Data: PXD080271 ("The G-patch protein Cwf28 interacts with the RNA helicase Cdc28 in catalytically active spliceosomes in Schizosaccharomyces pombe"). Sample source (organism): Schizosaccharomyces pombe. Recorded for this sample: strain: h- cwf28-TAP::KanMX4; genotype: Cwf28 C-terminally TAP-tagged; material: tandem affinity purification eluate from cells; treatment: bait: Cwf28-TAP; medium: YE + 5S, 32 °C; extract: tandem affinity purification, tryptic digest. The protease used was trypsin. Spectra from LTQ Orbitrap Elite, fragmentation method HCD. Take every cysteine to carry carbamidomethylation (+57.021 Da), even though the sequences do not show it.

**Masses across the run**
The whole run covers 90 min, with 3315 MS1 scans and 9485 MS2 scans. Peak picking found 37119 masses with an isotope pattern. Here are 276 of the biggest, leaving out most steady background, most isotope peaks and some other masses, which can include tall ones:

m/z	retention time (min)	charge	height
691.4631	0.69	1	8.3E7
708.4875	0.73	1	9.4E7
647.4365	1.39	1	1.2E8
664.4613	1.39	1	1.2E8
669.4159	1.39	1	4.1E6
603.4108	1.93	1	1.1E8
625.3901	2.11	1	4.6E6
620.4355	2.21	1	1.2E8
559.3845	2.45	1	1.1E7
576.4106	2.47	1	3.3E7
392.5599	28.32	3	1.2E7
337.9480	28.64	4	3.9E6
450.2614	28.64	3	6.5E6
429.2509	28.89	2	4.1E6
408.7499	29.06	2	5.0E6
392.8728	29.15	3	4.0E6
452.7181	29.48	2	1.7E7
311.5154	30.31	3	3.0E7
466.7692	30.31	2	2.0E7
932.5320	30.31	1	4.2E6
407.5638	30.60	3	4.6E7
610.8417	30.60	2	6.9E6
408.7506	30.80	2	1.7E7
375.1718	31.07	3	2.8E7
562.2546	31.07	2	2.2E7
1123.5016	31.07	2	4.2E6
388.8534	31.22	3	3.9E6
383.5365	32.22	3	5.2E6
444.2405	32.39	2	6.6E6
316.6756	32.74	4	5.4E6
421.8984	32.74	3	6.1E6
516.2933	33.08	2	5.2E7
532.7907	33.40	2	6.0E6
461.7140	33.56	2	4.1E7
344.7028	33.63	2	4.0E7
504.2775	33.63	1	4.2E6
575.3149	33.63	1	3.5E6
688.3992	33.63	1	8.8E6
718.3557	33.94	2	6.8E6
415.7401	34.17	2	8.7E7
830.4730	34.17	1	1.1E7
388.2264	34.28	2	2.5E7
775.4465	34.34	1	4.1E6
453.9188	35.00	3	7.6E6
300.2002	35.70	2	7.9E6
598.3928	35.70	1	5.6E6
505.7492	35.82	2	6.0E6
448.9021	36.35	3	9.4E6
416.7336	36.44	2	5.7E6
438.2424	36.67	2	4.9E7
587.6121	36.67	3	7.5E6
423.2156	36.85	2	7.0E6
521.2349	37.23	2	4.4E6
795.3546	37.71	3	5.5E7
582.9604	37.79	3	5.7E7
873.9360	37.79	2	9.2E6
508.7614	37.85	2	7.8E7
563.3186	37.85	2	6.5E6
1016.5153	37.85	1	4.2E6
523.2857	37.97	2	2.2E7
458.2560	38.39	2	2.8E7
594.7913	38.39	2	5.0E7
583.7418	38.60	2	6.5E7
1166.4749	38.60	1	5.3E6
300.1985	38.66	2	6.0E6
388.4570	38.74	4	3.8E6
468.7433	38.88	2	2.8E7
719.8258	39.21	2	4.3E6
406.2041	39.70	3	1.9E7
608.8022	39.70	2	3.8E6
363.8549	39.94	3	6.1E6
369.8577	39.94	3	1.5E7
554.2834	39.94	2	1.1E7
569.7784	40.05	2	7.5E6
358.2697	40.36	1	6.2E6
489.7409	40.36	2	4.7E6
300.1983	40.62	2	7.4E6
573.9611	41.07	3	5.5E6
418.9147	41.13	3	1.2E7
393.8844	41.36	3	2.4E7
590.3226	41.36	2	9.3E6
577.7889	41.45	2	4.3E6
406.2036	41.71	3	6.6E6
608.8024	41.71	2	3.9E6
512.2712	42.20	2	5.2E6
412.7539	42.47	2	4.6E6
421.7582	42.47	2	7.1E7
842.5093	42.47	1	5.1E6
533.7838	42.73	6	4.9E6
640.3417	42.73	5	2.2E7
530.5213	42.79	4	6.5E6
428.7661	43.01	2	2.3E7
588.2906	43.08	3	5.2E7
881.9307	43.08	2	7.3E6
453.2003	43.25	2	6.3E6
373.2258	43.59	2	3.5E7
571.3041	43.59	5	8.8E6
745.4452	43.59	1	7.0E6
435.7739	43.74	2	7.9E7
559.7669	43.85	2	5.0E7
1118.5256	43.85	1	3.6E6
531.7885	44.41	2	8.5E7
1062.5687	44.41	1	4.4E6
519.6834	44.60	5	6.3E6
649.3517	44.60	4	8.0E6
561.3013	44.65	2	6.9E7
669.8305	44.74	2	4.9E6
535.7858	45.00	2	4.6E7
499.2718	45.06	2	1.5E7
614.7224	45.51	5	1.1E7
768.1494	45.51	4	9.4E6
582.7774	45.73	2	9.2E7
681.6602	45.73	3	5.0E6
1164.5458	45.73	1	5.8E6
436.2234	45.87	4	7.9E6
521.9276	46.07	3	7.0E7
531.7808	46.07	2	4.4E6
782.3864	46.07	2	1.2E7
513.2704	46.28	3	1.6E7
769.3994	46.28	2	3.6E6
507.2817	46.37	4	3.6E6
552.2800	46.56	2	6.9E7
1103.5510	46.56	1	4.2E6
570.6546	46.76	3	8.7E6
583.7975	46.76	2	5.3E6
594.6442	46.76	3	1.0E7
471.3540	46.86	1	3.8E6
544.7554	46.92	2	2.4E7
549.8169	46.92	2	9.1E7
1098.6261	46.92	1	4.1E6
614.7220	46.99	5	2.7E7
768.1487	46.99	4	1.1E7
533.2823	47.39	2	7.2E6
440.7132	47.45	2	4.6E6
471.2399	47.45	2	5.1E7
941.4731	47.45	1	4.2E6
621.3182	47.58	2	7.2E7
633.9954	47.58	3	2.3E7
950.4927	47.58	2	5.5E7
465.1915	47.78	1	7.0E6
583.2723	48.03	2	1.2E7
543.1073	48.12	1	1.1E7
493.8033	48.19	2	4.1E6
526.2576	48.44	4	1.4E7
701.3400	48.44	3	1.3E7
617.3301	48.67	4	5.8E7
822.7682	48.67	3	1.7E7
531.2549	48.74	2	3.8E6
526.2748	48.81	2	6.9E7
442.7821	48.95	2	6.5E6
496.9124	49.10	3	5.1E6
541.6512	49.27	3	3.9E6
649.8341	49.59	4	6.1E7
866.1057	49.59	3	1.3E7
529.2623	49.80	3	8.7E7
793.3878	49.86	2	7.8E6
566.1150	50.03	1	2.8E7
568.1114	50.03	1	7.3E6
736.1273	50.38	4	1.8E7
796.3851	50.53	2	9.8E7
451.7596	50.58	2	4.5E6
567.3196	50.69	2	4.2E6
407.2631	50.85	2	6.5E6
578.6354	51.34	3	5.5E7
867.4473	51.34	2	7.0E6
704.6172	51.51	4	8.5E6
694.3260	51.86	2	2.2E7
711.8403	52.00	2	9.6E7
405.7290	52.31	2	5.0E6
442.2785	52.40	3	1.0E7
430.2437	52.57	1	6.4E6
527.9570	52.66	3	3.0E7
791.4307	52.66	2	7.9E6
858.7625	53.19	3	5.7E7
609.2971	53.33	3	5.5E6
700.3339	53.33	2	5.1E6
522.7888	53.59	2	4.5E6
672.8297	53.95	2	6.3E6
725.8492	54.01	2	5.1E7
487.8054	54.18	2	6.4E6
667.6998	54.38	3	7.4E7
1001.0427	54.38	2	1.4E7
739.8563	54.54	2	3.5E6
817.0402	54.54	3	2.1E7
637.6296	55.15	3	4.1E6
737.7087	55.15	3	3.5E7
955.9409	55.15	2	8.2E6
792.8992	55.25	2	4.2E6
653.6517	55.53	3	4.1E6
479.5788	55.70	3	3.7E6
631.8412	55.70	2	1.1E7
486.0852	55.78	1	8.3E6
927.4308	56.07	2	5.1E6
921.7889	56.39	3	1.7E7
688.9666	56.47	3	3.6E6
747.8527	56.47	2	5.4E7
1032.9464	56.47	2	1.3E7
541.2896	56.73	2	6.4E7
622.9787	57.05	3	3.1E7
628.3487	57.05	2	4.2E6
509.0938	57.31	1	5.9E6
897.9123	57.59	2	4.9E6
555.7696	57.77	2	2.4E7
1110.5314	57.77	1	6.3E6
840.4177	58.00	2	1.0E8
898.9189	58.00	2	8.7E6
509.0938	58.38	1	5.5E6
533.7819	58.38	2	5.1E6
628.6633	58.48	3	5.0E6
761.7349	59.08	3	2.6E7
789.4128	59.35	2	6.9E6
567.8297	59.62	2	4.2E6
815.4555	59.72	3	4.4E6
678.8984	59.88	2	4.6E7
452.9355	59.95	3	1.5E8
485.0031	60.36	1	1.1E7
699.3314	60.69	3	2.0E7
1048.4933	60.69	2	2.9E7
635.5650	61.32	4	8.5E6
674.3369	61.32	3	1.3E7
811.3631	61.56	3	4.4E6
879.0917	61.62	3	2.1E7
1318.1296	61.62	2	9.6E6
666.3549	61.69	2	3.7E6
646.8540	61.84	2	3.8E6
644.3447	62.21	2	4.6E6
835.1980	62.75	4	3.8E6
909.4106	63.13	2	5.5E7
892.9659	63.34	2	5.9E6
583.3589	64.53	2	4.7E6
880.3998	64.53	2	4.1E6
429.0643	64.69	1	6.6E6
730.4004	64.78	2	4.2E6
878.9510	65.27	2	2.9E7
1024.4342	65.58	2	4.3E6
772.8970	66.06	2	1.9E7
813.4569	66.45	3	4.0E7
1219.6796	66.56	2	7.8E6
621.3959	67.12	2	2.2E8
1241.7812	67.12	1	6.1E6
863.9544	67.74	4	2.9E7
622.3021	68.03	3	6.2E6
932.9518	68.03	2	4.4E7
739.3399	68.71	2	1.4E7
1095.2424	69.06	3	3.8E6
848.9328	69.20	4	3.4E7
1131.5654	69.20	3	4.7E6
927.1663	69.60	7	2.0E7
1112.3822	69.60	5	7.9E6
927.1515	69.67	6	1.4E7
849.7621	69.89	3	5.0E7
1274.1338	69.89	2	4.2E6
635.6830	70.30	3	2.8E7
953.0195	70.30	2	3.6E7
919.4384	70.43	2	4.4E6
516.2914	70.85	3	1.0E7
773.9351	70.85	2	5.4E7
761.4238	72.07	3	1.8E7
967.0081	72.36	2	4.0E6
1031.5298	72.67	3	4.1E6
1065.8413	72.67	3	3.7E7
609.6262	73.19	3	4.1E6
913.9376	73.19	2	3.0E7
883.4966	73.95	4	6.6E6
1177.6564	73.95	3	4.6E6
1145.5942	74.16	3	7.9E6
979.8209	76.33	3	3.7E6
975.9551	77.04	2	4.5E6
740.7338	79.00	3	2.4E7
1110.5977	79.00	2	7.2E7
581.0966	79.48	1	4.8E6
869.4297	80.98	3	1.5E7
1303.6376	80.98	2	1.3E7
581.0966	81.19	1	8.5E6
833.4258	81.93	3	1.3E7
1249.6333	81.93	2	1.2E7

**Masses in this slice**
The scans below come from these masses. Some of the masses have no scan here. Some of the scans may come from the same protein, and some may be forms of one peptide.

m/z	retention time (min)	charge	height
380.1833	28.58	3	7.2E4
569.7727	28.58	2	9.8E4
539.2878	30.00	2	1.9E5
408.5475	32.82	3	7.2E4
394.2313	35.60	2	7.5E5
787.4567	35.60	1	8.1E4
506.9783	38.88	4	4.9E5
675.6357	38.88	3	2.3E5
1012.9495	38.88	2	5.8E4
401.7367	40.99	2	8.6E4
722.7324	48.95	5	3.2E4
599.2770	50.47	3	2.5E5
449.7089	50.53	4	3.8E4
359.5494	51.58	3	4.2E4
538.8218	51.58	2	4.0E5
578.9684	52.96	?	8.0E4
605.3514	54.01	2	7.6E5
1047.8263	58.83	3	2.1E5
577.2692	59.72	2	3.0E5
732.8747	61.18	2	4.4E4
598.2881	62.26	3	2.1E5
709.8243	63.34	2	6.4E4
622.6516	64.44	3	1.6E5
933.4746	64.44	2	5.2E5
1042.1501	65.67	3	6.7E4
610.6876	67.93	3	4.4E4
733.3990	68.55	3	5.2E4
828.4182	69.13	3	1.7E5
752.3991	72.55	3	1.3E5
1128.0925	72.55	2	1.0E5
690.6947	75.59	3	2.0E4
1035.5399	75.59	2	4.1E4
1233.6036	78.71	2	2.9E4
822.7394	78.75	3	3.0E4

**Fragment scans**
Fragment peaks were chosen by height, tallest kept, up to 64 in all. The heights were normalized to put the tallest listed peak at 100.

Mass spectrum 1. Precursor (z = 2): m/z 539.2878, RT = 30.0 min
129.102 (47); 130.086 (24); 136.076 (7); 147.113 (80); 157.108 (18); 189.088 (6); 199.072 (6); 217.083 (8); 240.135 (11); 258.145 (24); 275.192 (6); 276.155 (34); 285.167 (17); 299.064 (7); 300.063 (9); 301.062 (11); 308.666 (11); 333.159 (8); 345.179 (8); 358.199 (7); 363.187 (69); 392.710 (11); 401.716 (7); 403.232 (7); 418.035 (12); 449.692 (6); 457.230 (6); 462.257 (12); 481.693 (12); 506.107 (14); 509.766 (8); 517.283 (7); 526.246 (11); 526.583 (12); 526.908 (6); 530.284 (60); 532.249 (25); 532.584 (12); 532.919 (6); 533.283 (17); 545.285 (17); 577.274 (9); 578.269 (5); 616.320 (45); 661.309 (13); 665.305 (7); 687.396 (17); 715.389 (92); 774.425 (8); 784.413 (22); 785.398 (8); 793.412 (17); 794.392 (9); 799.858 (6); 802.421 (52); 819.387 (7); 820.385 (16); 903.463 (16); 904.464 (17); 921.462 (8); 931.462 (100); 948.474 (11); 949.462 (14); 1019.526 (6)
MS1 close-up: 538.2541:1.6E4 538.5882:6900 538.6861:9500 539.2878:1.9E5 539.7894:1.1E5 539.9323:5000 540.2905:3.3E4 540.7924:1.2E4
Top candidate: RQPYAVSEK
Conf.: very strong
Alternative assignments: -
From: Large ribosomal subunit protein uL4B (rpl401, Q9P784) (or a close relative)
Peak identities: 129.102 [y1-H2O], 130.086 [y1-NH3], 136.076 [imm. Y], 147.113 [y1], 189.088 [int(SE-CO)], 199.072 [int(SE-H2O)], 217.083 [int(SE)], 258.145 [y2-H2O], 276.155 [y2], 285.167 [b2], 308.666 [b5++], 345.179 [y3-H2O], 358.199 [b6++], 363.187 [y3], 392.710 [b7-H2O++], 401.716 [b7++], 457.230 [b8-H2O++], 462.257 [y4], 530.284 [precursor-H2O++], 545.285 [b4], 616.320 [b5], 687.396 [a6], 715.389 [b6], 774.425 [a7], 784.413 [b7-H2O], 785.398 [b7-NH3], 793.412 [y7], 802.421 [b7], 903.463 [y8-H2O], 904.464 [y8-H2O 13C], 921.462 [y8], 931.462 [b8]

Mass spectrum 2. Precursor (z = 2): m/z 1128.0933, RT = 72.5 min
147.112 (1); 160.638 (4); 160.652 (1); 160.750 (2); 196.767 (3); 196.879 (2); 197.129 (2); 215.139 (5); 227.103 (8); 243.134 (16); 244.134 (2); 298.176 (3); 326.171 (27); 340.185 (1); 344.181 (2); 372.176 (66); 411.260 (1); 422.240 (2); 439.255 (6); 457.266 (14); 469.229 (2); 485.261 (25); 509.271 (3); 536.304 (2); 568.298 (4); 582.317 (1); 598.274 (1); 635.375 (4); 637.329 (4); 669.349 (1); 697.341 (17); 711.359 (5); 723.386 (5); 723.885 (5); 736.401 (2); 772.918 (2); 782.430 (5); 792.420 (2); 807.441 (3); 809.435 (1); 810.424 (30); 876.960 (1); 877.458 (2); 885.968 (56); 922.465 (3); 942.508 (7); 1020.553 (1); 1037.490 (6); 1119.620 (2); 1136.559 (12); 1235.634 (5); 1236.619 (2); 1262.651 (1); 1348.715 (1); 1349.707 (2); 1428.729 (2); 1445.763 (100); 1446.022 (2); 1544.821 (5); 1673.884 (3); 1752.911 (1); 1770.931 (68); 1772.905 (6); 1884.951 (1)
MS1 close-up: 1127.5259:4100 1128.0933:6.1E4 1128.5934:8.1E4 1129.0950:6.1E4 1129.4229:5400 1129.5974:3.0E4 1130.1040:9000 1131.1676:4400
Top candidate: IEEIPEVPLVVDDAVQSFQK
Conf.: very strong
Alternative assignments: -
From: Large ribosomal subunit protein uL4B (rpl401, Q9P784) (or a close relative)
Peak identities: 147.112 [y1], 197.129 [int(VP)], 215.139 [a2], 227.103 [int(PE)], 243.134 [b2], 326.171 [int(PEV)], 340.185 [int(EIP)], 344.181 [a3], 372.176 [b3], 422.240 [y3], 439.255 [int(IPEV)], 457.266 [a4], 469.229 [int(EEIP)], 485.261 [b4], 509.271 [y4], 536.304 [int(PEVPL)], 582.317 [b5], 635.375 [int(PEVPLV)], 637.329 [y5], 711.359 [b6], 723.386 [y13++], 723.885 [y13++ 13C], 736.401 [y6], 772.918 [y14++], 782.430 [a7], 792.420 [b7-H2O], 807.441 [y7], 810.424 [b7], 876.960 [y16-H2O++], 877.458 [y16-NH3++], 885.968 [y16++], 922.465 [y8], 942.508 [y17++], 1020.553 [b9], 1037.490 [y9], 1119.620 [b10], 1136.559 [y10], 1235.634 [y11], 1348.715 [y12], 1349.707 [y12 13C], 1428.729 [y13-NH3], 1445.763 [y13], 1544.821 [y14], 1673.884 [y15], 1752.911 [y16-H2O], 1770.931 [y16]

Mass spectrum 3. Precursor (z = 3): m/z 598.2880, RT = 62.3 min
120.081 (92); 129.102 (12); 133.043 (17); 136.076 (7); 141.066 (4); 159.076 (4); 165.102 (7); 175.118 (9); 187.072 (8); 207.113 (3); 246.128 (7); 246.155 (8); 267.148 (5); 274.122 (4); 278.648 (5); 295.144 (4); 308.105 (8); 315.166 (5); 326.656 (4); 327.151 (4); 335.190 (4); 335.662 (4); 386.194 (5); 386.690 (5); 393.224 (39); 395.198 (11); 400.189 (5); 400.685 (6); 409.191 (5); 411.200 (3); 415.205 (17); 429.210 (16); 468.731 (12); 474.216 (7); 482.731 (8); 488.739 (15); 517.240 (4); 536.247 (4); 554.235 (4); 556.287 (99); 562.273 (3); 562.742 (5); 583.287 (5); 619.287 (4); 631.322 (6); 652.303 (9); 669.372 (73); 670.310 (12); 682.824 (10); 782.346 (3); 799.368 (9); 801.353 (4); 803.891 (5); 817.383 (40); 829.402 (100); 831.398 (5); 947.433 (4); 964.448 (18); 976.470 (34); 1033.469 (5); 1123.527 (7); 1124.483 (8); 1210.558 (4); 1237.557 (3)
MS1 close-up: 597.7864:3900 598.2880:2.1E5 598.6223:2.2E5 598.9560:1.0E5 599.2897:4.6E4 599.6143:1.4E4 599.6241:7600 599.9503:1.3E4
Top candidate: ADKNPGSFFCLYFAR
Conf.: very strong
Alternative assignments: -
From: Pre-mRNA-splicing factor cwf2 (cwf2, P87126)
Peak identities: 120.081 [imm. F], 133.043 [imm. C(cam)], 136.076 [imm. Y], 159.076 [a2], 175.118 [y1], 187.072 [b2], 246.128 [int(CL-CO)], 246.155 [y2], 267.148 [int(FF-CO)], 274.122 [int(CL)], 278.648 [y4++], 295.144 [int(FF)], 308.105 [int(FC)], 315.166 [b3], 326.656 [b7-H2O++], 327.151 [b7-NH3++], 335.190 [y5++], 335.662 [b7++], 393.224 [y3], 400.189 [b8-H2O++], 400.685 [b8-NH3++], 409.191 [b8++], 411.200 [b4-H2O], 415.205 [y6++], 429.210 [b4], 474.216 [b9-NH3++], 482.731 [b9++], 488.739 [y7++], 536.247 [int(PGSFF)], 554.235 [b10-NH3++], 556.287 [y4], 562.273 [y8++], 562.742 [b10++], 583.287 [b6], 619.287 [b11++], 652.303 [b7-H2O], 669.372 [y5], 670.310 [b7], 682.824 [y11++], 799.368 [b8-H2O], 801.353 [b14-NH3++], 803.891 [y13++], 817.383 [b8], 829.402 [y6], 947.433 [b9-NH3], 964.448 [b9], 976.470 [y7], 1123.527 [y8], 1124.483 [b10], 1210.558 [y9], 1237.557 [b11]

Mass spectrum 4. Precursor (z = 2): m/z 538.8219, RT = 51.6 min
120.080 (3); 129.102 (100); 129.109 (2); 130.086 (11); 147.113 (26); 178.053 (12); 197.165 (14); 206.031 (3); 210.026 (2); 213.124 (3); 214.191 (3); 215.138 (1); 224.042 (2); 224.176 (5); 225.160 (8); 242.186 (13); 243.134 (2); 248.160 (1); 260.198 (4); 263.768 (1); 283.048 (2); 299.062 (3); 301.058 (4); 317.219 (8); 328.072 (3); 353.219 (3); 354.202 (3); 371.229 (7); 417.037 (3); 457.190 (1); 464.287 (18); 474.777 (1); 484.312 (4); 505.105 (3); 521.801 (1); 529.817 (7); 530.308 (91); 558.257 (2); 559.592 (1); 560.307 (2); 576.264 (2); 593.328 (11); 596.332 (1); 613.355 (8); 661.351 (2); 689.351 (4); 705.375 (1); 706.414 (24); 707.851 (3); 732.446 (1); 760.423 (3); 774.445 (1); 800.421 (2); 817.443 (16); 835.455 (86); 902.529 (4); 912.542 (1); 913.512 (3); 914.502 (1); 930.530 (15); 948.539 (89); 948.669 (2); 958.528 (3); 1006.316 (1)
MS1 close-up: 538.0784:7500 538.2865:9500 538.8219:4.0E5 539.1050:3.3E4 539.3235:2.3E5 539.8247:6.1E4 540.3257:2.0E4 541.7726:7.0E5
Top candidate: KLELEFGLK
Conf.: very strong
Alternative assignments: -
From: Pre-mRNA-splicing factor cwf2 (cwf2, P87126)
Peak identities: 120.080 [imm. F], 129.102 [y1-H2O], 130.086 [y1-NH3], 147.113 [y1], 214.191 [a2], 215.138 [int(LE-CO)], 224.176 [b2-H2O], 225.160 [b2-NH3], 242.186 [b2], 243.134 [int(LE)], 260.198 [y2], 317.219 [y3], 353.219 [b3-H2O], 354.202 [b3-NH3], 371.229 [b3], 464.287 [y4], 474.777 [y8++], 484.312 [b4], 529.817 [precursor-H2O++], 530.308 [precursor-NH3++], 593.328 [y5], 596.332 [b5-NH3], 613.355 [b5], 706.414 [y6], 760.423 [b6], 800.421 [b7-NH3], 817.443 [b7], 835.455 [y7], 902.529 [a8], 930.530 [b8], 948.539 [y8]

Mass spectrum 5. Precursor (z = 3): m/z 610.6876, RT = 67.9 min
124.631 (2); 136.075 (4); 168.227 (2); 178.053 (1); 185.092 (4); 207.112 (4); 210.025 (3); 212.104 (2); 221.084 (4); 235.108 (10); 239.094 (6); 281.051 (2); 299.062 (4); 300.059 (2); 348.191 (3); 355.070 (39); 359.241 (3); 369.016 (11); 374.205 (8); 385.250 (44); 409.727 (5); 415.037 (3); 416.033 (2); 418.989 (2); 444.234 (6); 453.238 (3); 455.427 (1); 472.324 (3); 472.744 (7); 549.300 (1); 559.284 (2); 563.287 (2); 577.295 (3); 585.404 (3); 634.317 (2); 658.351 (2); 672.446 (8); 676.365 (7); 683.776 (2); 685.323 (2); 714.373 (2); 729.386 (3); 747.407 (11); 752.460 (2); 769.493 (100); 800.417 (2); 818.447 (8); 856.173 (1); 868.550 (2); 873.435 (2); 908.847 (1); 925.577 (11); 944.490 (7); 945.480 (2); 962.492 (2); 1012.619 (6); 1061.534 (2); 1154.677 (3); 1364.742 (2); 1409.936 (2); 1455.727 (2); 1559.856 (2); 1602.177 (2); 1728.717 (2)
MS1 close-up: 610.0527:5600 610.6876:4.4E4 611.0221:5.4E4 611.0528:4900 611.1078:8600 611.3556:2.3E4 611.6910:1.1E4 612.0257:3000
Top candidate: YAIASAVAASGVPSLLLAR
Conf.: very strong
Alternative assignments: -
From: Large ribosomal subunit protein uL4B (rpl401, Q9P784)
Peak identities: 136.075 [imm. Y], 185.092 [int(PS)], 207.112 [a2], 235.108 [b2], 348.191 [b3], 359.241 [y3], 385.250 [y7++], 472.324 [y4], 549.300 [a6], 559.284 [b6-H2O], 577.295 [b6], 585.404 [y5], 658.351 [b7-H2O], 672.446 [y6], 676.365 [b7], 729.386 [b8-H2O], 747.407 [b8], 752.460 [y7-NH3], 769.493 [y7], 800.417 [b9-H2O], 818.447 [b9], 868.550 [y8], 925.577 [y9], 944.490 [b11-H2O], 962.492 [b11], 1012.619 [y10], 1154.677 [y12]

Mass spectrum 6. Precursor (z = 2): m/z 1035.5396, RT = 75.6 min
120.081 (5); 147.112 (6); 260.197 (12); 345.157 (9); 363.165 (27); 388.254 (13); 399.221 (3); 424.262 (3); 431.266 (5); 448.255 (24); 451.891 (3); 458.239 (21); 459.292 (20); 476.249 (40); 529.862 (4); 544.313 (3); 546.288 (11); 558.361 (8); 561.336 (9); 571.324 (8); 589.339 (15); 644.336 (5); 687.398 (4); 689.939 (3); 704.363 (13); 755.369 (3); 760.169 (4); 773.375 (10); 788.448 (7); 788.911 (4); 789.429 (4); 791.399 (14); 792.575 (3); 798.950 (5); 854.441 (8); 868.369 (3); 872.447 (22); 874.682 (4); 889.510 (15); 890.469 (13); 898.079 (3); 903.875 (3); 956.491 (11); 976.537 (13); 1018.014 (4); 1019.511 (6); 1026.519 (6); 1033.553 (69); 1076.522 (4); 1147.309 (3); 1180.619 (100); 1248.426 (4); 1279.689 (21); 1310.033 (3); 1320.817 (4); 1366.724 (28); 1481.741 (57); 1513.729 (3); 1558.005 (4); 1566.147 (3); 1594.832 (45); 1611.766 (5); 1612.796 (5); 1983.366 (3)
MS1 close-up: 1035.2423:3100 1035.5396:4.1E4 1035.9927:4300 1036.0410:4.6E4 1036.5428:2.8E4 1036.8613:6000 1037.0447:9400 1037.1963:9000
Top candidate: SAFGLLDSVFGSTTEVAQLK
Conf.: very strong
Alternative assignments: -
From: Large ribosomal subunit protein uL4B (rpl401, Q9P784)
Peak identities: 120.081 [imm. F], 147.112 [y1], 260.197 [y2], 345.157 [b4-H2O], 363.165 [b4], 388.254 [y3], 399.221 [int(GLLD)], 431.266 [int(FGLL)], 448.255 [a5], 458.239 [b5-H2O], 459.292 [y4], 476.249 [b5], 558.361 [y5], 561.336 [a6], 571.324 [b6-H2O], 589.339 [b6], 687.398 [y6], 704.363 [b7], 773.375 [b8-H2O], 788.448 [y7], 788.911 [y15-H2O++], 791.399 [b8], 872.447 [b9-H2O], 889.510 [y8], 890.469 [b9], 976.537 [y9], 1019.511 [b10-H2O], 1033.553 [y10], 1180.619 [y11], 1279.689 [y12], 1366.724 [y13], 1481.741 [y14], 1594.832 [y15], 1611.766 [b16]

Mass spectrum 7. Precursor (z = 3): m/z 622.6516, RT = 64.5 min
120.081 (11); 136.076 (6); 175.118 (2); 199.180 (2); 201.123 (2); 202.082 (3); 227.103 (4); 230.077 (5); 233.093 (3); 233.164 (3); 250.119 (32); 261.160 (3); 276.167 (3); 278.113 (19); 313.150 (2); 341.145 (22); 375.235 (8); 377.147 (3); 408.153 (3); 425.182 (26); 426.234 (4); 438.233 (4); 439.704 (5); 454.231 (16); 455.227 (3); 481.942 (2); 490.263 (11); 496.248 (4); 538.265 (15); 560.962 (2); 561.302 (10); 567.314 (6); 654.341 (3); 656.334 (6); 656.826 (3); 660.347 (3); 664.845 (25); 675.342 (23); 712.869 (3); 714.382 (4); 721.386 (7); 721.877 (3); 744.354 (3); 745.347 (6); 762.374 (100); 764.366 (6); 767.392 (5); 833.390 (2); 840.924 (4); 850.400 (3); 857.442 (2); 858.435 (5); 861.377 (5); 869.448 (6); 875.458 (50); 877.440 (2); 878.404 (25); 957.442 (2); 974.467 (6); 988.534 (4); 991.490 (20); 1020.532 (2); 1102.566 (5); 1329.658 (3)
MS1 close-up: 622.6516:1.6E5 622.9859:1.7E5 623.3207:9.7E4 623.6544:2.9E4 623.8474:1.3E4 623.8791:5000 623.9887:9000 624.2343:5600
Top candidate: NYFLPENIISNADVTR
Conf.: very strong
Alternative assignments: -
From: Large ribosomal subunit protein uL4B (rpl401, Q9P784) (or a close relative)
Peak identities: 120.081 [imm. F], 136.076 [imm. Y], 175.118 [y1], 201.123 [int(IS)], 202.082 [int(SN)], 227.103 [int(PE)], 233.164 [int(FL-CO)], 250.119 [a2], 261.160 [int(FL)], 276.167 [y2], 278.113 [b2], 341.145 [int(PEN)], 375.235 [y3], 408.153 [b3-NH3], 425.182 [b3], 438.233 [y8++], 454.231 [int(LPEN)], 490.263 [y4], 538.265 [b4], 561.302 [y5], 567.314 [int(PENII)], 654.341 [int(PENIIS)], 656.334 [y12-NH3++], 664.845 [y12++], 675.342 [y6], 712.869 [y13-NH3++], 721.386 [y13++], 745.347 [y7-NH3], 762.374 [y7], 764.366 [b6], 857.442 [y8-H2O], 858.435 [y8-NH3], 861.377 [b7-NH3], 875.458 [y8], 878.404 [b7], 974.467 [b8-NH3], 988.534 [y9], 991.490 [b8]

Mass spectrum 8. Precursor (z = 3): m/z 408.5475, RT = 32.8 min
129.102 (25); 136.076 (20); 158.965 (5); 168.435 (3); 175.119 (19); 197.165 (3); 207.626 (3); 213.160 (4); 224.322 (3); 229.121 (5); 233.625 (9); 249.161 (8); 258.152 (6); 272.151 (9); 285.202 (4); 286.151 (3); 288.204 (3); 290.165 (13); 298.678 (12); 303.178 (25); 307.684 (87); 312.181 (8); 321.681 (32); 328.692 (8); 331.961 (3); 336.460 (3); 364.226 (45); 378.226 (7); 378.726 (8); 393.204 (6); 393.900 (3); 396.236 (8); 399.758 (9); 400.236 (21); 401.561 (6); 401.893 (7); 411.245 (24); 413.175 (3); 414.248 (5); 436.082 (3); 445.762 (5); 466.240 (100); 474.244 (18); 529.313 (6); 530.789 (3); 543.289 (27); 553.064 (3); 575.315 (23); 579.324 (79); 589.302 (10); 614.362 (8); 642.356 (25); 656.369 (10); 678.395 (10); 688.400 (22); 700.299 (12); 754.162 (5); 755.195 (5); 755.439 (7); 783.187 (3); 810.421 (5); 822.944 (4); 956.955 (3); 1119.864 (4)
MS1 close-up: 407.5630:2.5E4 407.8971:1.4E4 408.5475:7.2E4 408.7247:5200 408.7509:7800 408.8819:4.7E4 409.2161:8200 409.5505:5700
Top candidate: YLHDNGIVHR
Conf.: strong
Alternative assignments: -
From: Calcium/calmodulin-dependent protein kinase type I (cmk1, Q9P7I2)
Peak identities: 136.076 [imm. Y], 175.119 [y1], 249.161 [a2], 312.181 [y2], 411.245 [y3], 474.244 [y8++], 530.789 [y9++], 700.299 [b6], 810.421 [y7]

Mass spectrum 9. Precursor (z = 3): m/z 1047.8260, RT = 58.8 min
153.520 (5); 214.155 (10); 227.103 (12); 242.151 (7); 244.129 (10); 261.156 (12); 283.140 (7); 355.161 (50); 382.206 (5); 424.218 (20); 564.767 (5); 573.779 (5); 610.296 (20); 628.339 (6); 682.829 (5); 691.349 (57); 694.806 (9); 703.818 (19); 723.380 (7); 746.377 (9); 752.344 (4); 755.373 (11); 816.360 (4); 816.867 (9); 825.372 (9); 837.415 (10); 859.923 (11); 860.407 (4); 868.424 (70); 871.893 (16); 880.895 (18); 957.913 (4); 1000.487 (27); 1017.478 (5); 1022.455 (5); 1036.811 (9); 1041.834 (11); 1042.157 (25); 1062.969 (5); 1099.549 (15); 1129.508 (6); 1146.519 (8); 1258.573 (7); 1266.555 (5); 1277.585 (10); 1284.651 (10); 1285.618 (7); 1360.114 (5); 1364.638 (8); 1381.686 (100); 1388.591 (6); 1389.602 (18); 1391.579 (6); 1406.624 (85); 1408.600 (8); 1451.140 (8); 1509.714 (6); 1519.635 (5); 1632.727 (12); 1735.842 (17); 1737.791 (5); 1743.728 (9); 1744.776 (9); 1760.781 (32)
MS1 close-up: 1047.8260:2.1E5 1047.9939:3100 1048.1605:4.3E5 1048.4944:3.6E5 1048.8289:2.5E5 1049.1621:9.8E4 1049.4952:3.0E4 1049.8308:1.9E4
Top candidate: QIETRPEYEMEPEQPGQVYNLWYNK
Conf.: very strong
Alternative assignments: -
From: Pre-mRNA-splicing factor cwf2 (cwf2, P87126)
Peak identities: 214.155 [a2], 227.103 [int(PE)], 242.151 [b2], 244.129 [y2-NH3], 261.156 [y2], 283.140 [int(QPG)], 355.161 [int(PEQ)], 382.206 [int(PGQV)], 424.218 [y3], 564.767 [b9-H2O++], 573.779 [b9++], 610.296 [y4], 628.339 [b5], 682.829 [y11-NH3++], 691.349 [y11++], 694.806 [b11-H2O++], 703.818 [b11++], 723.380 [y5], 752.344 [b12++], 755.373 [y12++], 816.867 [b13++], 837.415 [y6], 859.923 [y14-NH3++], 868.424 [y14++], 871.893 [b14-H2O++], 880.895 [b14++], 957.913 [b16++], 1000.487 [y7], 1041.834 [precursor-H2O+++], 1042.157 [precursor-NH3+++], 1099.549 [y8], 1129.508 [b9-NH3], 1277.585 [b10], 1284.651 [y10], 1381.686 [y11], 1388.591 [b11-H2O], 1389.602 [b11-NH3], 1406.624 [b11], 1632.727 [b13], 1735.842 [y14], 1743.728 [b14-NH3], 1760.781 [b14]

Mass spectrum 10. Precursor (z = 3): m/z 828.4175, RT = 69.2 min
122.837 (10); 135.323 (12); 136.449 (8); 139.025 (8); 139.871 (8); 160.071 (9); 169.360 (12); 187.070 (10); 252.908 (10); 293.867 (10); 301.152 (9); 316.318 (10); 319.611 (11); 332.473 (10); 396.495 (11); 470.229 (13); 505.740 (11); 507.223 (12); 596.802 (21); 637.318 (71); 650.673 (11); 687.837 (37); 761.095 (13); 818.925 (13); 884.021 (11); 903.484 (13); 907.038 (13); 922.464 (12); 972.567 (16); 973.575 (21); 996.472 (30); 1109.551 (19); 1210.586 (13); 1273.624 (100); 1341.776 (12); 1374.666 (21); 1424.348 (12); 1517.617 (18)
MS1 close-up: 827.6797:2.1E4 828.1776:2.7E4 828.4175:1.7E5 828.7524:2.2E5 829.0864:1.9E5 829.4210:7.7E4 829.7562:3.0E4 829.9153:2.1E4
Top candidate: QNYTLYVGGITPTDDIEEIVSR
Conf.: weak
Alternative assignments: -
From: Pre-mRNA-splicing factor cwf2 (cwf2, P87126), if the peptide is right
Peak identities: 507.223 [b4], 637.318 [y11++], 687.837 [y12++], 996.472 [b9], 1109.551 [b10], 1210.586 [b11], 1273.624 [y11], 1374.666 [y12]

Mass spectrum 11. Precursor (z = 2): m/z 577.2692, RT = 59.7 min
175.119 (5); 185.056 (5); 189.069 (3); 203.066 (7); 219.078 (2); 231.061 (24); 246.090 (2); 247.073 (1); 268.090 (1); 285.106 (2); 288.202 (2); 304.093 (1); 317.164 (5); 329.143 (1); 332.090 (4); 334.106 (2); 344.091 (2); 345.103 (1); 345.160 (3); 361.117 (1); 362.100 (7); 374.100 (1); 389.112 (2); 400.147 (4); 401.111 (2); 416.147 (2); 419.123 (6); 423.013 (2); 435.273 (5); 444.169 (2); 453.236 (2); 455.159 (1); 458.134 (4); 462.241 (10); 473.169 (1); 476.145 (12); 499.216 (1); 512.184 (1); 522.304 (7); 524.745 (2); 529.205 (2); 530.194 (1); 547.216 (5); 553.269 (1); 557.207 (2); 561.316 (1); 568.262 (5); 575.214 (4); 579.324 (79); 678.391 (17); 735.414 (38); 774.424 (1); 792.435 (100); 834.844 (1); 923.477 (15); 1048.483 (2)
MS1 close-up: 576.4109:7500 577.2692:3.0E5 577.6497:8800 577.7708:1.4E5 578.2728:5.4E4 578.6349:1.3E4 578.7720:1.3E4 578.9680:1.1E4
Top candidate: DDMGGVGSFLR
Conf.: very strong
Alternative assignments: -
From: Pre-mRNA-splicing factor cwf2 (cwf2, P87126)
Peak identities: 175.119 [y1], 189.069 [int(MG)], 203.066 [a2], 219.078 [int(DM-CO)], 231.061 [b2], 246.090 [int(MGG)], 247.073 [int(DM)], 288.202 [y2], 304.093 [int(DMG)], 334.106 [a3], 344.091 [b3-H2O], 345.160 [int(MGGV)], 361.117 [int(DMGG)], 362.100 [b3], 401.111 [b4-H2O], 419.123 [b4], 435.273 [y3], 453.236 [y9-H2O++], 458.134 [b5-H2O], 462.241 [y9++], 476.145 [b5], 522.304 [y4], 547.216 [a6], 557.207 [b6-H2O], 561.316 [y5-H2O], 568.262 [precursor-H2O++], 575.214 [b6], 579.324 [y5], 678.391 [y6], 735.414 [y7], 774.424 [y8-H2O], 792.435 [y8], 923.477 [y9]

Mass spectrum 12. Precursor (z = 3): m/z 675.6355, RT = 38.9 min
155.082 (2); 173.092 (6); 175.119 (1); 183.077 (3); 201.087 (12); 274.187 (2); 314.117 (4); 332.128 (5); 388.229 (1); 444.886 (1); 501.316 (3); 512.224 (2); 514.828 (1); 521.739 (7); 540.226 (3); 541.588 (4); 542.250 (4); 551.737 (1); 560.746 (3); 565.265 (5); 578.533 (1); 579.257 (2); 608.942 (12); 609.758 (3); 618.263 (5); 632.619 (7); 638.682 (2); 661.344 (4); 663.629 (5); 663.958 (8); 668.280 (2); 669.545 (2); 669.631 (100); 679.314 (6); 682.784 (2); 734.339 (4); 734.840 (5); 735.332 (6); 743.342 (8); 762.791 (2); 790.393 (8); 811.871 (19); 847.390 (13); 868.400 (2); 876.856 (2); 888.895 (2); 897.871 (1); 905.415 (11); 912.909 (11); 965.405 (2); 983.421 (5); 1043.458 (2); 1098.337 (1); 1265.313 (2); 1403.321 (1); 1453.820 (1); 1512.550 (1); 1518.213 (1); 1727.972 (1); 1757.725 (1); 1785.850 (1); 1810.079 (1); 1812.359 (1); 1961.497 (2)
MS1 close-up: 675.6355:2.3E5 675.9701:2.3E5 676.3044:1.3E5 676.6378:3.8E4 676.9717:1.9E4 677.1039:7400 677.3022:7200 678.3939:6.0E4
Top candidate: EAMAHQSLDHDECLNVR
Conf.: very strong
Alternative assignments: -
From: Pre-mRNA-splicing factor cwf2 (cwf2, P87126)
Peak identities: 173.092 [a2], 175.119 [y1], 183.077 [b2-H2O], 201.087 [b2], 274.187 [y2], 314.117 [b3-H2O], 332.128 [b3], 388.229 [y3], 501.316 [y4], 521.739 [y8++], 540.226 [b5], 551.737 [b10-H2O++], 560.746 [b10++], 565.265 [y14+++], 579.257 [y9++], 608.942 [y15+++], 618.263 [b11++], 632.619 [y16+++], 661.344 [y5], 668.280 [b6], 669.631 [precursor-H2O+++], 679.314 [y11++], 682.784 [b12++], 734.339 [y12-H2O++], 734.840 [y12-H2O++ 13C], 743.342 [y12++], 762.791 [b13++], 790.393 [y6], 811.871 [y13++], 847.390 [y14++], 868.400 [b8], 905.415 [y7], 912.909 [y15++], 965.405 [b9-H2O], 983.421 [b9]

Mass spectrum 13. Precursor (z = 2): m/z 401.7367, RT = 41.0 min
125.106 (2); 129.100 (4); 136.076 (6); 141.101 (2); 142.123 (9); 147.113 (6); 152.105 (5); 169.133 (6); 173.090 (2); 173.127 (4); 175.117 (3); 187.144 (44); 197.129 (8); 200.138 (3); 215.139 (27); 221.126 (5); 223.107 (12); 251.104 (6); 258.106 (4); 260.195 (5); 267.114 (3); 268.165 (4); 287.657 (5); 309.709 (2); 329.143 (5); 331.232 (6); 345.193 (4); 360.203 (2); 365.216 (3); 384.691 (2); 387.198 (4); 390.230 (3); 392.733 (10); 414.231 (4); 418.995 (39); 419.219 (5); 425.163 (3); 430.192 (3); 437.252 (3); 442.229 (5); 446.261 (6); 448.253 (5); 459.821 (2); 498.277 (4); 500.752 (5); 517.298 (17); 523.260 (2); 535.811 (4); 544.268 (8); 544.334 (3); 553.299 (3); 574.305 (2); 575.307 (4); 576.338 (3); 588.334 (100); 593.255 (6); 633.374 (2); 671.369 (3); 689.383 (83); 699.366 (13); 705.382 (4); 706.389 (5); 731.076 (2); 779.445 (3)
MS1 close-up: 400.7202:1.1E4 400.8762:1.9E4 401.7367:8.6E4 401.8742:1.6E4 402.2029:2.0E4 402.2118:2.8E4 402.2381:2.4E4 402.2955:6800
Top candidate: LTAADALK
Conf.: very strong
Alternative assignments: -
From: Calcium/calmodulin-dependent protein kinase type I (cmk1, Q9P7I2)
Peak identities: 147.113 [y1], 173.090 [int(TA)], 187.144 [a2], 197.129 [b2-H2O], 215.139 [b2], 260.195 [y2], 268.165 [b3-H2O], 329.143 [int(AADA)], 331.232 [y3], 345.193 [y7++], 392.733 [precursor-H2O++], 446.261 [y4], 517.298 [y5], 588.334 [y6], 671.369 [y7-H2O], 689.383 [y7]

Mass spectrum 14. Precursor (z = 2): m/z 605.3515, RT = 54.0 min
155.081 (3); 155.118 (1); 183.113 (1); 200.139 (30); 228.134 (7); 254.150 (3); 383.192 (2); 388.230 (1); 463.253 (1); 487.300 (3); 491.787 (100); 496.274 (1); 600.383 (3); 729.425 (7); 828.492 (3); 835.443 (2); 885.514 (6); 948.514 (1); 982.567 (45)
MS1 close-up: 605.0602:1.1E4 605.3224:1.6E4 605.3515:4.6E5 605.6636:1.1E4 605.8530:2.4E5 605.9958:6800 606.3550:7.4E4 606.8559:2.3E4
Top candidate: NIPGVEIVNVR
Conf.: very strong
Alternative assignments: -
From: Large ribosomal subunit protein uL4B (rpl401, Q9P784) (or a close relative)
Peak identities: 155.081 [int(PG)], 200.139 [a2], 228.134 [b2], 254.150 [int(PGV)], 383.192 [int(PGVE)], 388.230 [y3], 487.300 [y4], 491.787 [y9++], 496.274 [int(PGVEI)], 600.383 [y5], 729.425 [y6], 828.492 [y7], 885.514 [y8], 982.567 [y9]

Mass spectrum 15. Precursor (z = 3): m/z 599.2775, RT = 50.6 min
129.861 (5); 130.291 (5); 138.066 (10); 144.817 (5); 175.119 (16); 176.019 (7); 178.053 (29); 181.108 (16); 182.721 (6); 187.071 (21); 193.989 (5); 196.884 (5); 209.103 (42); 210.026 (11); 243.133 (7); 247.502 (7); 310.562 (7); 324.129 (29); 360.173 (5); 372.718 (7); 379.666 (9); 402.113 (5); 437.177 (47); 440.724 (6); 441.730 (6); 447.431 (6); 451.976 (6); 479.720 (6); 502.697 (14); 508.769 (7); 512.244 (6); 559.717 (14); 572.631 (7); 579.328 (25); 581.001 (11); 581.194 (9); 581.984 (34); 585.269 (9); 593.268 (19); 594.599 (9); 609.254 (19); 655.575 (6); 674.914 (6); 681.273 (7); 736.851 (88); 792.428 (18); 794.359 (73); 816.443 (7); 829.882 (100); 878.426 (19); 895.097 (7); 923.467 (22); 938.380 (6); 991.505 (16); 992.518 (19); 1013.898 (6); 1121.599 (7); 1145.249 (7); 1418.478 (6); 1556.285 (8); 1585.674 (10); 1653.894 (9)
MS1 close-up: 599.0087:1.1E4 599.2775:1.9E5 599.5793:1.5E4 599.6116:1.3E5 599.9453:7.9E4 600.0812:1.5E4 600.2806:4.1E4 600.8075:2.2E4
Compared with scan 11, the neutral mass is about 642.29 Da heavier. Shared peaks include scan 11's y1, y5, y8 and y9.
Top candidate: HADYRDDMGGVGSFLR
Conf.: very strong
Alternative assignments: -
From: Pre-mRNA-splicing factor cwf2 (cwf2, P87126)
Peak identities: 175.119 [y1], 181.108 [a2], 187.071 [int(AD)], 209.103 [b2], 324.129 [b3], 379.666 [b6++], 437.177 [b7++], 502.697 [b8++], 559.717 [b10++], 579.328 [y5], 593.268 [precursor-H2O+++], 609.254 [b11++], 681.273 [b13++], 736.851 [y13++], 792.428 [y8], 794.359 [y14++], 829.882 [y15++], 923.467 [y9]

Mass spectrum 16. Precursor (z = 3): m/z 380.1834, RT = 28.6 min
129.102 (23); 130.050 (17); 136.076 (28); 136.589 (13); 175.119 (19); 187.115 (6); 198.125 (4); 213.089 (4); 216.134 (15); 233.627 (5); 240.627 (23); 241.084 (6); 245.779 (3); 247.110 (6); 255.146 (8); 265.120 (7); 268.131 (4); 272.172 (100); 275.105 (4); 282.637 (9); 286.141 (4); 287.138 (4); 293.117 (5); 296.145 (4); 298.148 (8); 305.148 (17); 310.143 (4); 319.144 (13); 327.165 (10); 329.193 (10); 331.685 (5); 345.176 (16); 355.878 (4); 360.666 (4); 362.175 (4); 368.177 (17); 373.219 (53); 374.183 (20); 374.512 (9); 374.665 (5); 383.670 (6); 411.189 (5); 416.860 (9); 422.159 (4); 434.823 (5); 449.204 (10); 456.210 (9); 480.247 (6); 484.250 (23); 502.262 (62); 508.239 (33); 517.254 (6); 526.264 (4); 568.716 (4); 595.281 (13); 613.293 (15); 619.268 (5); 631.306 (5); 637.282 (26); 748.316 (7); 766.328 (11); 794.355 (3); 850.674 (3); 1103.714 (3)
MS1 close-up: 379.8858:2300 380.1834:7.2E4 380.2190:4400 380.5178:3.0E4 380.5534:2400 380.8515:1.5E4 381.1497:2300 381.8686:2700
Top candidate: SKEYEETPR
Conf.: very strong
Alternative assignments: -
From: Pre-mRNA-splicing factor cwf2 (cwf2, P87126)
Peak identities: 136.076 [imm. Y], 136.589 [y2++], 175.119 [y1], 187.115 [y3++], 198.125 [b2-H2O], 216.134 [b2], 255.146 [y2-NH3], 272.172 [y2], 310.143 [b5-H2O++], 319.144 [b5++], 327.165 [b3-H2O], 345.176 [b3], 373.219 [y3], 374.183 [precursor-H2O+++], 374.512 [precursor-NH3+++], 374.665 [b6-H2O++], 383.670 [b6++], 422.159 [int(EYE)], 480.247 [a4], 484.250 [y4-H2O], 502.262 [y4], 508.239 [b4], 517.254 [y8-H2O++], 613.293 [y5-H2O], 619.268 [b5-H2O], 631.306 [y5], 637.282 [b5], 748.316 [b6-H2O], 766.328 [b6]

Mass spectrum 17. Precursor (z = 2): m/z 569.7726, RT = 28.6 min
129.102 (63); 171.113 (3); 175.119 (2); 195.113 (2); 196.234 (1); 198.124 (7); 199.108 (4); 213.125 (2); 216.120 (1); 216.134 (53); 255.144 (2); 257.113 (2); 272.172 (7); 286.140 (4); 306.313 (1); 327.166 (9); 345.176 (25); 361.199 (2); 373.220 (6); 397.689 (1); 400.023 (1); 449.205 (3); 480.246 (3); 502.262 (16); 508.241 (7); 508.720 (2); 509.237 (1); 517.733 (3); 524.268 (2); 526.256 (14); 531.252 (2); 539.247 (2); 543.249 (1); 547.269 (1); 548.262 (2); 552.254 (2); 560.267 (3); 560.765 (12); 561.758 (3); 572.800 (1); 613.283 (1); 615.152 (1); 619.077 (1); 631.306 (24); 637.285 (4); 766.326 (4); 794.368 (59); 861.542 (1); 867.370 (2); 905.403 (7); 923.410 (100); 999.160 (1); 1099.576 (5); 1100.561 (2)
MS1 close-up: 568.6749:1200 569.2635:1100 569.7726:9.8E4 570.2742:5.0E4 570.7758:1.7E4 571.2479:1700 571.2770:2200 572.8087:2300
Same neutral mass as scan 16, in a different charge state and at about the same time. The peaks in common include that scan's b4, b5, b6, y1, y2, y3, y4 and y5.
Top candidate: SKEYEETPR
Conf.: very strong
Alternative assignments: -
From: Pre-mRNA-splicing factor cwf2 (cwf2, P87126)
Peak identities: 175.119 [y1], 198.124 [b2-H2O], 199.108 [b2-NH3], 216.134 [b2], 255.144 [y2-NH3], 272.172 [y2], 327.166 [b3-H2O], 345.176 [b3], 373.220 [y3], 397.689 [y6++], 480.246 [a4], 502.262 [y4], 508.241 [b4], 526.256 [y8++], 560.765 [precursor-H2O++], 631.306 [y5], 637.285 [b5], 766.326 [b6], 794.368 [y6], 867.370 [b7], 905.403 [y7-H2O], 923.410 [y7]

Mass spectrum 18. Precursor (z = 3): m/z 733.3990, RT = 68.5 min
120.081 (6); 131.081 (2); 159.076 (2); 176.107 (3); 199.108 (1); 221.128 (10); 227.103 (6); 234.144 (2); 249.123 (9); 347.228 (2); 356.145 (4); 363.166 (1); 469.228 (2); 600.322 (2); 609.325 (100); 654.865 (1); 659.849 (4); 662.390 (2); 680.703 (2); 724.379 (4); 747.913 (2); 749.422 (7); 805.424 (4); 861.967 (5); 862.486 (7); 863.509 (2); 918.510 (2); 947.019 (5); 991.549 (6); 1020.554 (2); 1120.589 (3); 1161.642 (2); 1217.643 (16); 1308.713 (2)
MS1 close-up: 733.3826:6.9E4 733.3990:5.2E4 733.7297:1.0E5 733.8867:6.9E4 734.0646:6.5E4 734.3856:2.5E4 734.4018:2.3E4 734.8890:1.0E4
Against scan 6, the neutral mass is about 128.11 Da heavier. The peaks in common include scan 6's b4. Shifted by that mass: scan 6's y10 to 1161.642 (y11 here), y11 to 1308.713 (y12 here).
Top candidate: SAFGLLDSVFGSTTEVAQLKK
Conf.: strong
Alternative assignments: -
From: Large ribosomal subunit protein uL4B (rpl401, Q9P784)
Peak identities: 120.081 [imm. F], 131.081 [a2], 159.076 [b2], 363.166 [b4], 654.865 [y12++], 680.703 [y19+++], 747.913 [y14++], 805.424 [y15++], 861.967 [y16++], 918.510 [y17++], 947.019 [y18++], 1020.554 [y19++], 1161.642 [y11], 1308.713 [y12]
Another precursor seems to contribute: FTPEEISAMILSK/2 at m/z 733.39, with 234.144 [y2], 249.123 [b2], 347.228 [y3], 662.390 [y6], 749.422 [y7], 991.549 [y9], 1120.589 [y10], 1217.643 [y11]

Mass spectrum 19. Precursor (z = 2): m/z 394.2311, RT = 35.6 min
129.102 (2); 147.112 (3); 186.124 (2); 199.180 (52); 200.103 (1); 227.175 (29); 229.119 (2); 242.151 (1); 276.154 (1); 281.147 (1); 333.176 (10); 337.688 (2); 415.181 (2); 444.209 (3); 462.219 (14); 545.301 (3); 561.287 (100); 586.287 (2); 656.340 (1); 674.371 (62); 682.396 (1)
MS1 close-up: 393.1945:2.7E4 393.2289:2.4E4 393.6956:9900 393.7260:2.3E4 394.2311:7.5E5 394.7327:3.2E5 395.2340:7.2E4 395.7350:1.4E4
Top candidate: ILVEGEK
Conf.: very strong
Alternative assignments: -
From: Pre-mRNA-splicing factor cwf2 (cwf2, P87126)
Peak identities: 129.102 [y1-H2O], 147.112 [y1], 199.180 [a2], 227.175 [b2], 229.119 [int(VE)], 276.154 [y2], 281.147 [y5++], 333.176 [y3], 337.688 [y6++], 415.181 [int(VEGE)], 444.209 [y4-H2O], 462.219 [y4], 561.287 [y5], 674.371 [y6]

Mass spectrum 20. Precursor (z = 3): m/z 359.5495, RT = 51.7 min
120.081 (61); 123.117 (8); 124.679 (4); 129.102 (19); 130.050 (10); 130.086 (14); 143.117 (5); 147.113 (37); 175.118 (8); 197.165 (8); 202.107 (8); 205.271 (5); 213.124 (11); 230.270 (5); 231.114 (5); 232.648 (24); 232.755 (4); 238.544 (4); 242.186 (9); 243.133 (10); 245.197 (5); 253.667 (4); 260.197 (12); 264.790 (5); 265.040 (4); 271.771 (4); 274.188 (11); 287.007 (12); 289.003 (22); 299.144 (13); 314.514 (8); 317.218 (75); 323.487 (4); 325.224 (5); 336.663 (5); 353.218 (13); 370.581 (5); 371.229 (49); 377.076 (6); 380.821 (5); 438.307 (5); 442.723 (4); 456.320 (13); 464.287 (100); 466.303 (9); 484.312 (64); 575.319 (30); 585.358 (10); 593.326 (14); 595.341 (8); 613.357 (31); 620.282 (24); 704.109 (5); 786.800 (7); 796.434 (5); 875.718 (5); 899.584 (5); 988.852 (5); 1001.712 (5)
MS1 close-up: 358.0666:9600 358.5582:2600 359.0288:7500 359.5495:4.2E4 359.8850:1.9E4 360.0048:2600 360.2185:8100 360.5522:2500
Same neutral mass as scan 4, at another charge and at about the same time. Recurring here: that scan's b3, b4, b5, y1, y2, y3, y4 and y5.
Top candidate: KLELEFGLK
Conf.: very strong
Alternative assignments: -
From: Pre-mRNA-splicing factor cwf2 (cwf2, P87126)
Peak identities: 120.081 [imm. F], 129.102 [y1-H2O], 130.086 [y1-NH3], 147.113 [y1], 232.648 [y4++], 242.186 [b2], 243.133 [int(LE)], 260.197 [y2], 317.218 [y3], 353.218 [b3-H2O], 371.229 [b3], 456.320 [a4], 464.287 [y4], 466.303 [b4-H2O], 484.312 [b4], 575.319 [y5-H2O], 585.358 [a5], 593.326 [y5], 595.341 [b5-H2O], 613.357 [b5]

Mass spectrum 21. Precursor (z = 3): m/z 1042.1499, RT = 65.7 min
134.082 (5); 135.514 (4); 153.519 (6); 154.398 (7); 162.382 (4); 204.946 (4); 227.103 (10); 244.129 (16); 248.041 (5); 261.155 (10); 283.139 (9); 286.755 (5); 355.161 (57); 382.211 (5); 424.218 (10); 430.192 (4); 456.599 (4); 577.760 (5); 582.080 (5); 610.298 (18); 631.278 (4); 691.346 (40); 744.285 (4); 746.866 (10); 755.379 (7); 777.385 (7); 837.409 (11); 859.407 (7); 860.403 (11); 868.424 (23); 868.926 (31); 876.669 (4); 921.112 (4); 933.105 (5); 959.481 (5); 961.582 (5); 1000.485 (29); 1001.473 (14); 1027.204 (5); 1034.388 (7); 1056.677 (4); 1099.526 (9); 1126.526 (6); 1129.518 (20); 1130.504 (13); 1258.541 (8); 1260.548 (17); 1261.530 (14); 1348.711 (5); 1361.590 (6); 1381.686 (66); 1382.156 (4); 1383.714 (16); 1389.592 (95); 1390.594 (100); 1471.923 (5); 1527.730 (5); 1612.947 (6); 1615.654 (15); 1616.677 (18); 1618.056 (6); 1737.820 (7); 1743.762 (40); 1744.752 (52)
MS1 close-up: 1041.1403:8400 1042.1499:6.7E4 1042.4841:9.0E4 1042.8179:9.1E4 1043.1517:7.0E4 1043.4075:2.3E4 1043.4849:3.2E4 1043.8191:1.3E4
Compared with scan 9, the neutral mass is about 17.03 Da lighter. Shared peaks include scan 9's y2, y3, y4, y11, y11++, y12++ and y14++. Shifted by that mass: scan 9's b10 to 1260.548, b11 to 1389.592, b14 to 1743.762.
Top candidate: (pyro)-QIETRPEYEMEPEQPGQVYNLWYNK
Conf.: strong
Alternative assignments: -
From: Pre-mRNA-splicing factor cwf2 (cwf2, P87126)
Peak identities: 227.103 [int(PE)], 244.129 [y2-NH3], 261.155 [y2], 283.139 [int(QPG)], 355.161 [int(PEQ)], 382.211 [int(PGQV)], 424.218 [y3], 610.298 [y4], 691.346 [y11++], 746.866 [y12-NH3++], 755.379 [y12++], 837.409 [b7], 868.424 [y14++], 868.926 [y14++ 13C], 1129.518 [b9], 1260.548 [b10], 1381.686 [y11], 1389.592 [b11], 1390.594 [b11 13C], 1743.762 [b14], 1744.752 [b14 13C]

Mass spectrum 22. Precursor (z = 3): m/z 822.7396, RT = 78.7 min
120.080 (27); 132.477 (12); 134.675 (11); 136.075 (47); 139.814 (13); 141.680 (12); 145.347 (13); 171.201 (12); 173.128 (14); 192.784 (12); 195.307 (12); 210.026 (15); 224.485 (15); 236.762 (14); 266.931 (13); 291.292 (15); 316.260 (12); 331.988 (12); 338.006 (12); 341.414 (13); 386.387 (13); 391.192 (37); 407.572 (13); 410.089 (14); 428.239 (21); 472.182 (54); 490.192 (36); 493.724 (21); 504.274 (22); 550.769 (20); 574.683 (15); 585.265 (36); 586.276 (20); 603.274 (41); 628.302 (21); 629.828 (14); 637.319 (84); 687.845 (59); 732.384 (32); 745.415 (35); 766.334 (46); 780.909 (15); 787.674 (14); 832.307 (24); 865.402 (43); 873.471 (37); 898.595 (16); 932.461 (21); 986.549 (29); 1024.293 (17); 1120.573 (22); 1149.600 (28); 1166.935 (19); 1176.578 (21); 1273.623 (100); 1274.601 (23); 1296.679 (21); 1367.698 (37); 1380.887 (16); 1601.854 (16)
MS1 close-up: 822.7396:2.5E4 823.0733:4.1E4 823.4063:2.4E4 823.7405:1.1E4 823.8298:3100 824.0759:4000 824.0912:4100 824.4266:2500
Top candidate: (pyro)-QNYTLYVGGITPTDDIEEIVSR
Conf.: strong
Alternative assignments: -
From: Pre-mRNA-splicing factor cwf2 (cwf2, P87126)
Peak identities: 136.075 [imm. Y], 472.182 [b4-H2O], 490.192 [b4], 585.265 [b5-H2O], 603.274 [b5], 628.302 [y11-H2O++], 637.319 [y11++], 687.845 [y12++], 732.384 [y6], 766.334 [b6], 865.402 [b7], 932.461 [y17++], 1176.578 [y10], 1273.623 [y11]

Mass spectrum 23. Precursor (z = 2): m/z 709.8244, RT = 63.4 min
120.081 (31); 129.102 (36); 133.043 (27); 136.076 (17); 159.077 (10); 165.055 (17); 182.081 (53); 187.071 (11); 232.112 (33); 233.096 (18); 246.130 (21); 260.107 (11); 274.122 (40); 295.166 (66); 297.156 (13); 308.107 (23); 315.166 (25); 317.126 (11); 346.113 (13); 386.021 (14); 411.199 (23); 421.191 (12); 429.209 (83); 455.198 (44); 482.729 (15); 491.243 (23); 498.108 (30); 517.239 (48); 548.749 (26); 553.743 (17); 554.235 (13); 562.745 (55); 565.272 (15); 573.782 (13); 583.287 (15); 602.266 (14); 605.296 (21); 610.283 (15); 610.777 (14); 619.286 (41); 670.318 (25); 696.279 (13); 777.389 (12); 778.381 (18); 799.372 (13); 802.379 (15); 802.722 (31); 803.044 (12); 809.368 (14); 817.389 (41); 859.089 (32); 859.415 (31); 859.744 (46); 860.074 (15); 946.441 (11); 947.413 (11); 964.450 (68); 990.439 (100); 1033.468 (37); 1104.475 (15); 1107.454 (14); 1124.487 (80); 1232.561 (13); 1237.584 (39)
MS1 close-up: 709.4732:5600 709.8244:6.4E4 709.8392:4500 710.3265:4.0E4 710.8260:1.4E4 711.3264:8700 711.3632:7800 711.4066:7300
Compared with scan 3, the neutral mass is about 374.21 Da lighter. Recurring here: that scan's b7, b8, b9, b9++, b10, b10++, b11 and b11++. Moved by the same mass: scan 3's y4 to 182.081 (y1 here), y5 to 295.166 (y2 here), y6 to 455.198 (y3 here), y7 to 602.266 (y4 here).
Top candidate: ADKNPGSFFCLY
Conf.: very strong
Alternative assignments: -
From: Pre-mRNA-splicing factor cwf2 (cwf2, P87126)
Peak identities: 120.081 [imm. F], 133.043 [imm. C(cam)], 136.076 [imm. Y], 159.077 [a2], 182.081 [y1], 187.071 [b2], 246.130 [int(CL-CO)], 274.122 [int(CL)], 295.166 [y2], 297.156 [b3-H2O], 308.107 [int(FC)], 315.166 [b3], 411.199 [b4-H2O], 421.191 [int(FCL)], 429.209 [b4], 455.198 [y3], 482.729 [b9++], 553.743 [b10-H2O++], 554.235 [b10-NH3++], 562.745 [b10++], 565.272 [b6-H2O], 583.287 [b6], 602.266 [y4], 610.283 [b11-H2O++], 610.777 [b11-NH3++], 619.286 [b11++], 670.318 [b7], 696.279 [int(PGSFFC)], 799.372 [b8-H2O], 817.389 [b8], 946.441 [b9-H2O], 947.413 [b9-NH3], 964.450 [b9], 990.439 [y8], 1104.475 [y9], 1107.454 [b10-NH3], 1124.487 [b10], 1232.561 [y10], 1237.584 [b11]

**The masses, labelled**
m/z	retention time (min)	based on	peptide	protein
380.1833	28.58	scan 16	SKEYEETPR	cwf2
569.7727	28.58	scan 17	SKEYEETPR	cwf2
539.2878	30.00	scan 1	RQPYAVSEK	rpl401 (or a close relative)
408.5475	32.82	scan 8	YLHDNGIVHR	cmk1
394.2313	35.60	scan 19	ILVEGEK	cwf2
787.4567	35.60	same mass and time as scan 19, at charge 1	ILVEGEK	cwf2
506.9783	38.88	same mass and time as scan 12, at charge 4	EAMAHQSLDHDECLNVR	cwf2
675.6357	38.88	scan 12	EAMAHQSLDHDECLNVR	cwf2
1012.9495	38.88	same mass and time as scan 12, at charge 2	EAMAHQSLDHDECLNVR	cwf2
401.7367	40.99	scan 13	LTAADALK	cmk1
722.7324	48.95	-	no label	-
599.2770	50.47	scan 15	HADYRDDMGGVGSFLR	cwf2
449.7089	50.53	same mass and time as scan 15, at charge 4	HADYRDDMGGVGSFLR	cwf2
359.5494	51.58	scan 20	KLELEFGLK	cwf2
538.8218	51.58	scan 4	KLELEFGLK	cwf2
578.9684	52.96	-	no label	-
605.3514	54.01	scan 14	NIPGVEIVNVR	rpl401 (or a close relative)
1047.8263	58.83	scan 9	QIETRPEYEMEPEQPGQVYNLWYNK	cwf2
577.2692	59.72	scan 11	DDMGGVGSFLR	cwf2
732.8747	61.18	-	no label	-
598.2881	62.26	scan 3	ADKNPGSFFCLYFAR	cwf2
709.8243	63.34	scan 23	ADKNPGSFFCLY	cwf2
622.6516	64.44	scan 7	NYFLPENIISNADVTR	rpl401 (or a close relative)
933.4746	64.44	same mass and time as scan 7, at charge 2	NYFLPENIISNADVTR	rpl401 (or a close relative)
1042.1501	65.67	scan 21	(pyro)-QIETRPEYEMEPEQPGQVYNLWYNK	cwf2
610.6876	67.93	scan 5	YAIASAVAASGVPSLLLAR	rpl401
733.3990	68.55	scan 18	SAFGLLDSVFGSTTEVAQLKK	rpl401
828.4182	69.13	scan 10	QNYTLYVGGITPTDDIEEIVSR (uncertain)	cwf2, if the peptide is right
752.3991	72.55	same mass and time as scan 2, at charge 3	IEEIPEVPLVVDDAVQSFQK	rpl401 (or a close relative)
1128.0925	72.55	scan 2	IEEIPEVPLVVDDAVQSFQK	rpl401 (or a close relative)
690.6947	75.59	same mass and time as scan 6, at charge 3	SAFGLLDSVFGSTTEVAQLK	rpl401
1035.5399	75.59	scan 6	SAFGLLDSVFGSTTEVAQLK	rpl401
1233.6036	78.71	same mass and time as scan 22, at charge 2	(pyro)-QNYTLYVGGITPTDDIEEIVSR	cwf2
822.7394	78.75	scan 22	(pyro)-QNYTLYVGGITPTDDIEEIVSR	cwf2

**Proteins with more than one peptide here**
- Scans 1, 2, 5, 6, 7, 14 and 18: 7 peptides of Large ribosomal subunit protein uL4B (rpl401, Q9P784). These scans cover residues 49-57, 122-140, 144-163, 223-233 and 255-291 of its 363 residues. 4 of the peptides could also come from a close relative.
- Scans 3, 4, 9, 11, 12, 15, 16, 17, 19, 20, 21, 22 and 23: 10 peptides of Pre-mRNA-splicing factor cwf2 (cwf2, P87126). These scans cover residues 23-38, 53-77, 108-122, 156-193, 228-244 and 296-304 of its 388 residues. Scan 10 may belong here too.
- Scans 8 and 13: 2 peptides of Calcium/calmodulin-dependent protein kinase type I (cmk1, Q9P7I2). These scans cover residues 144-153 and 280-287 of its 335 residues.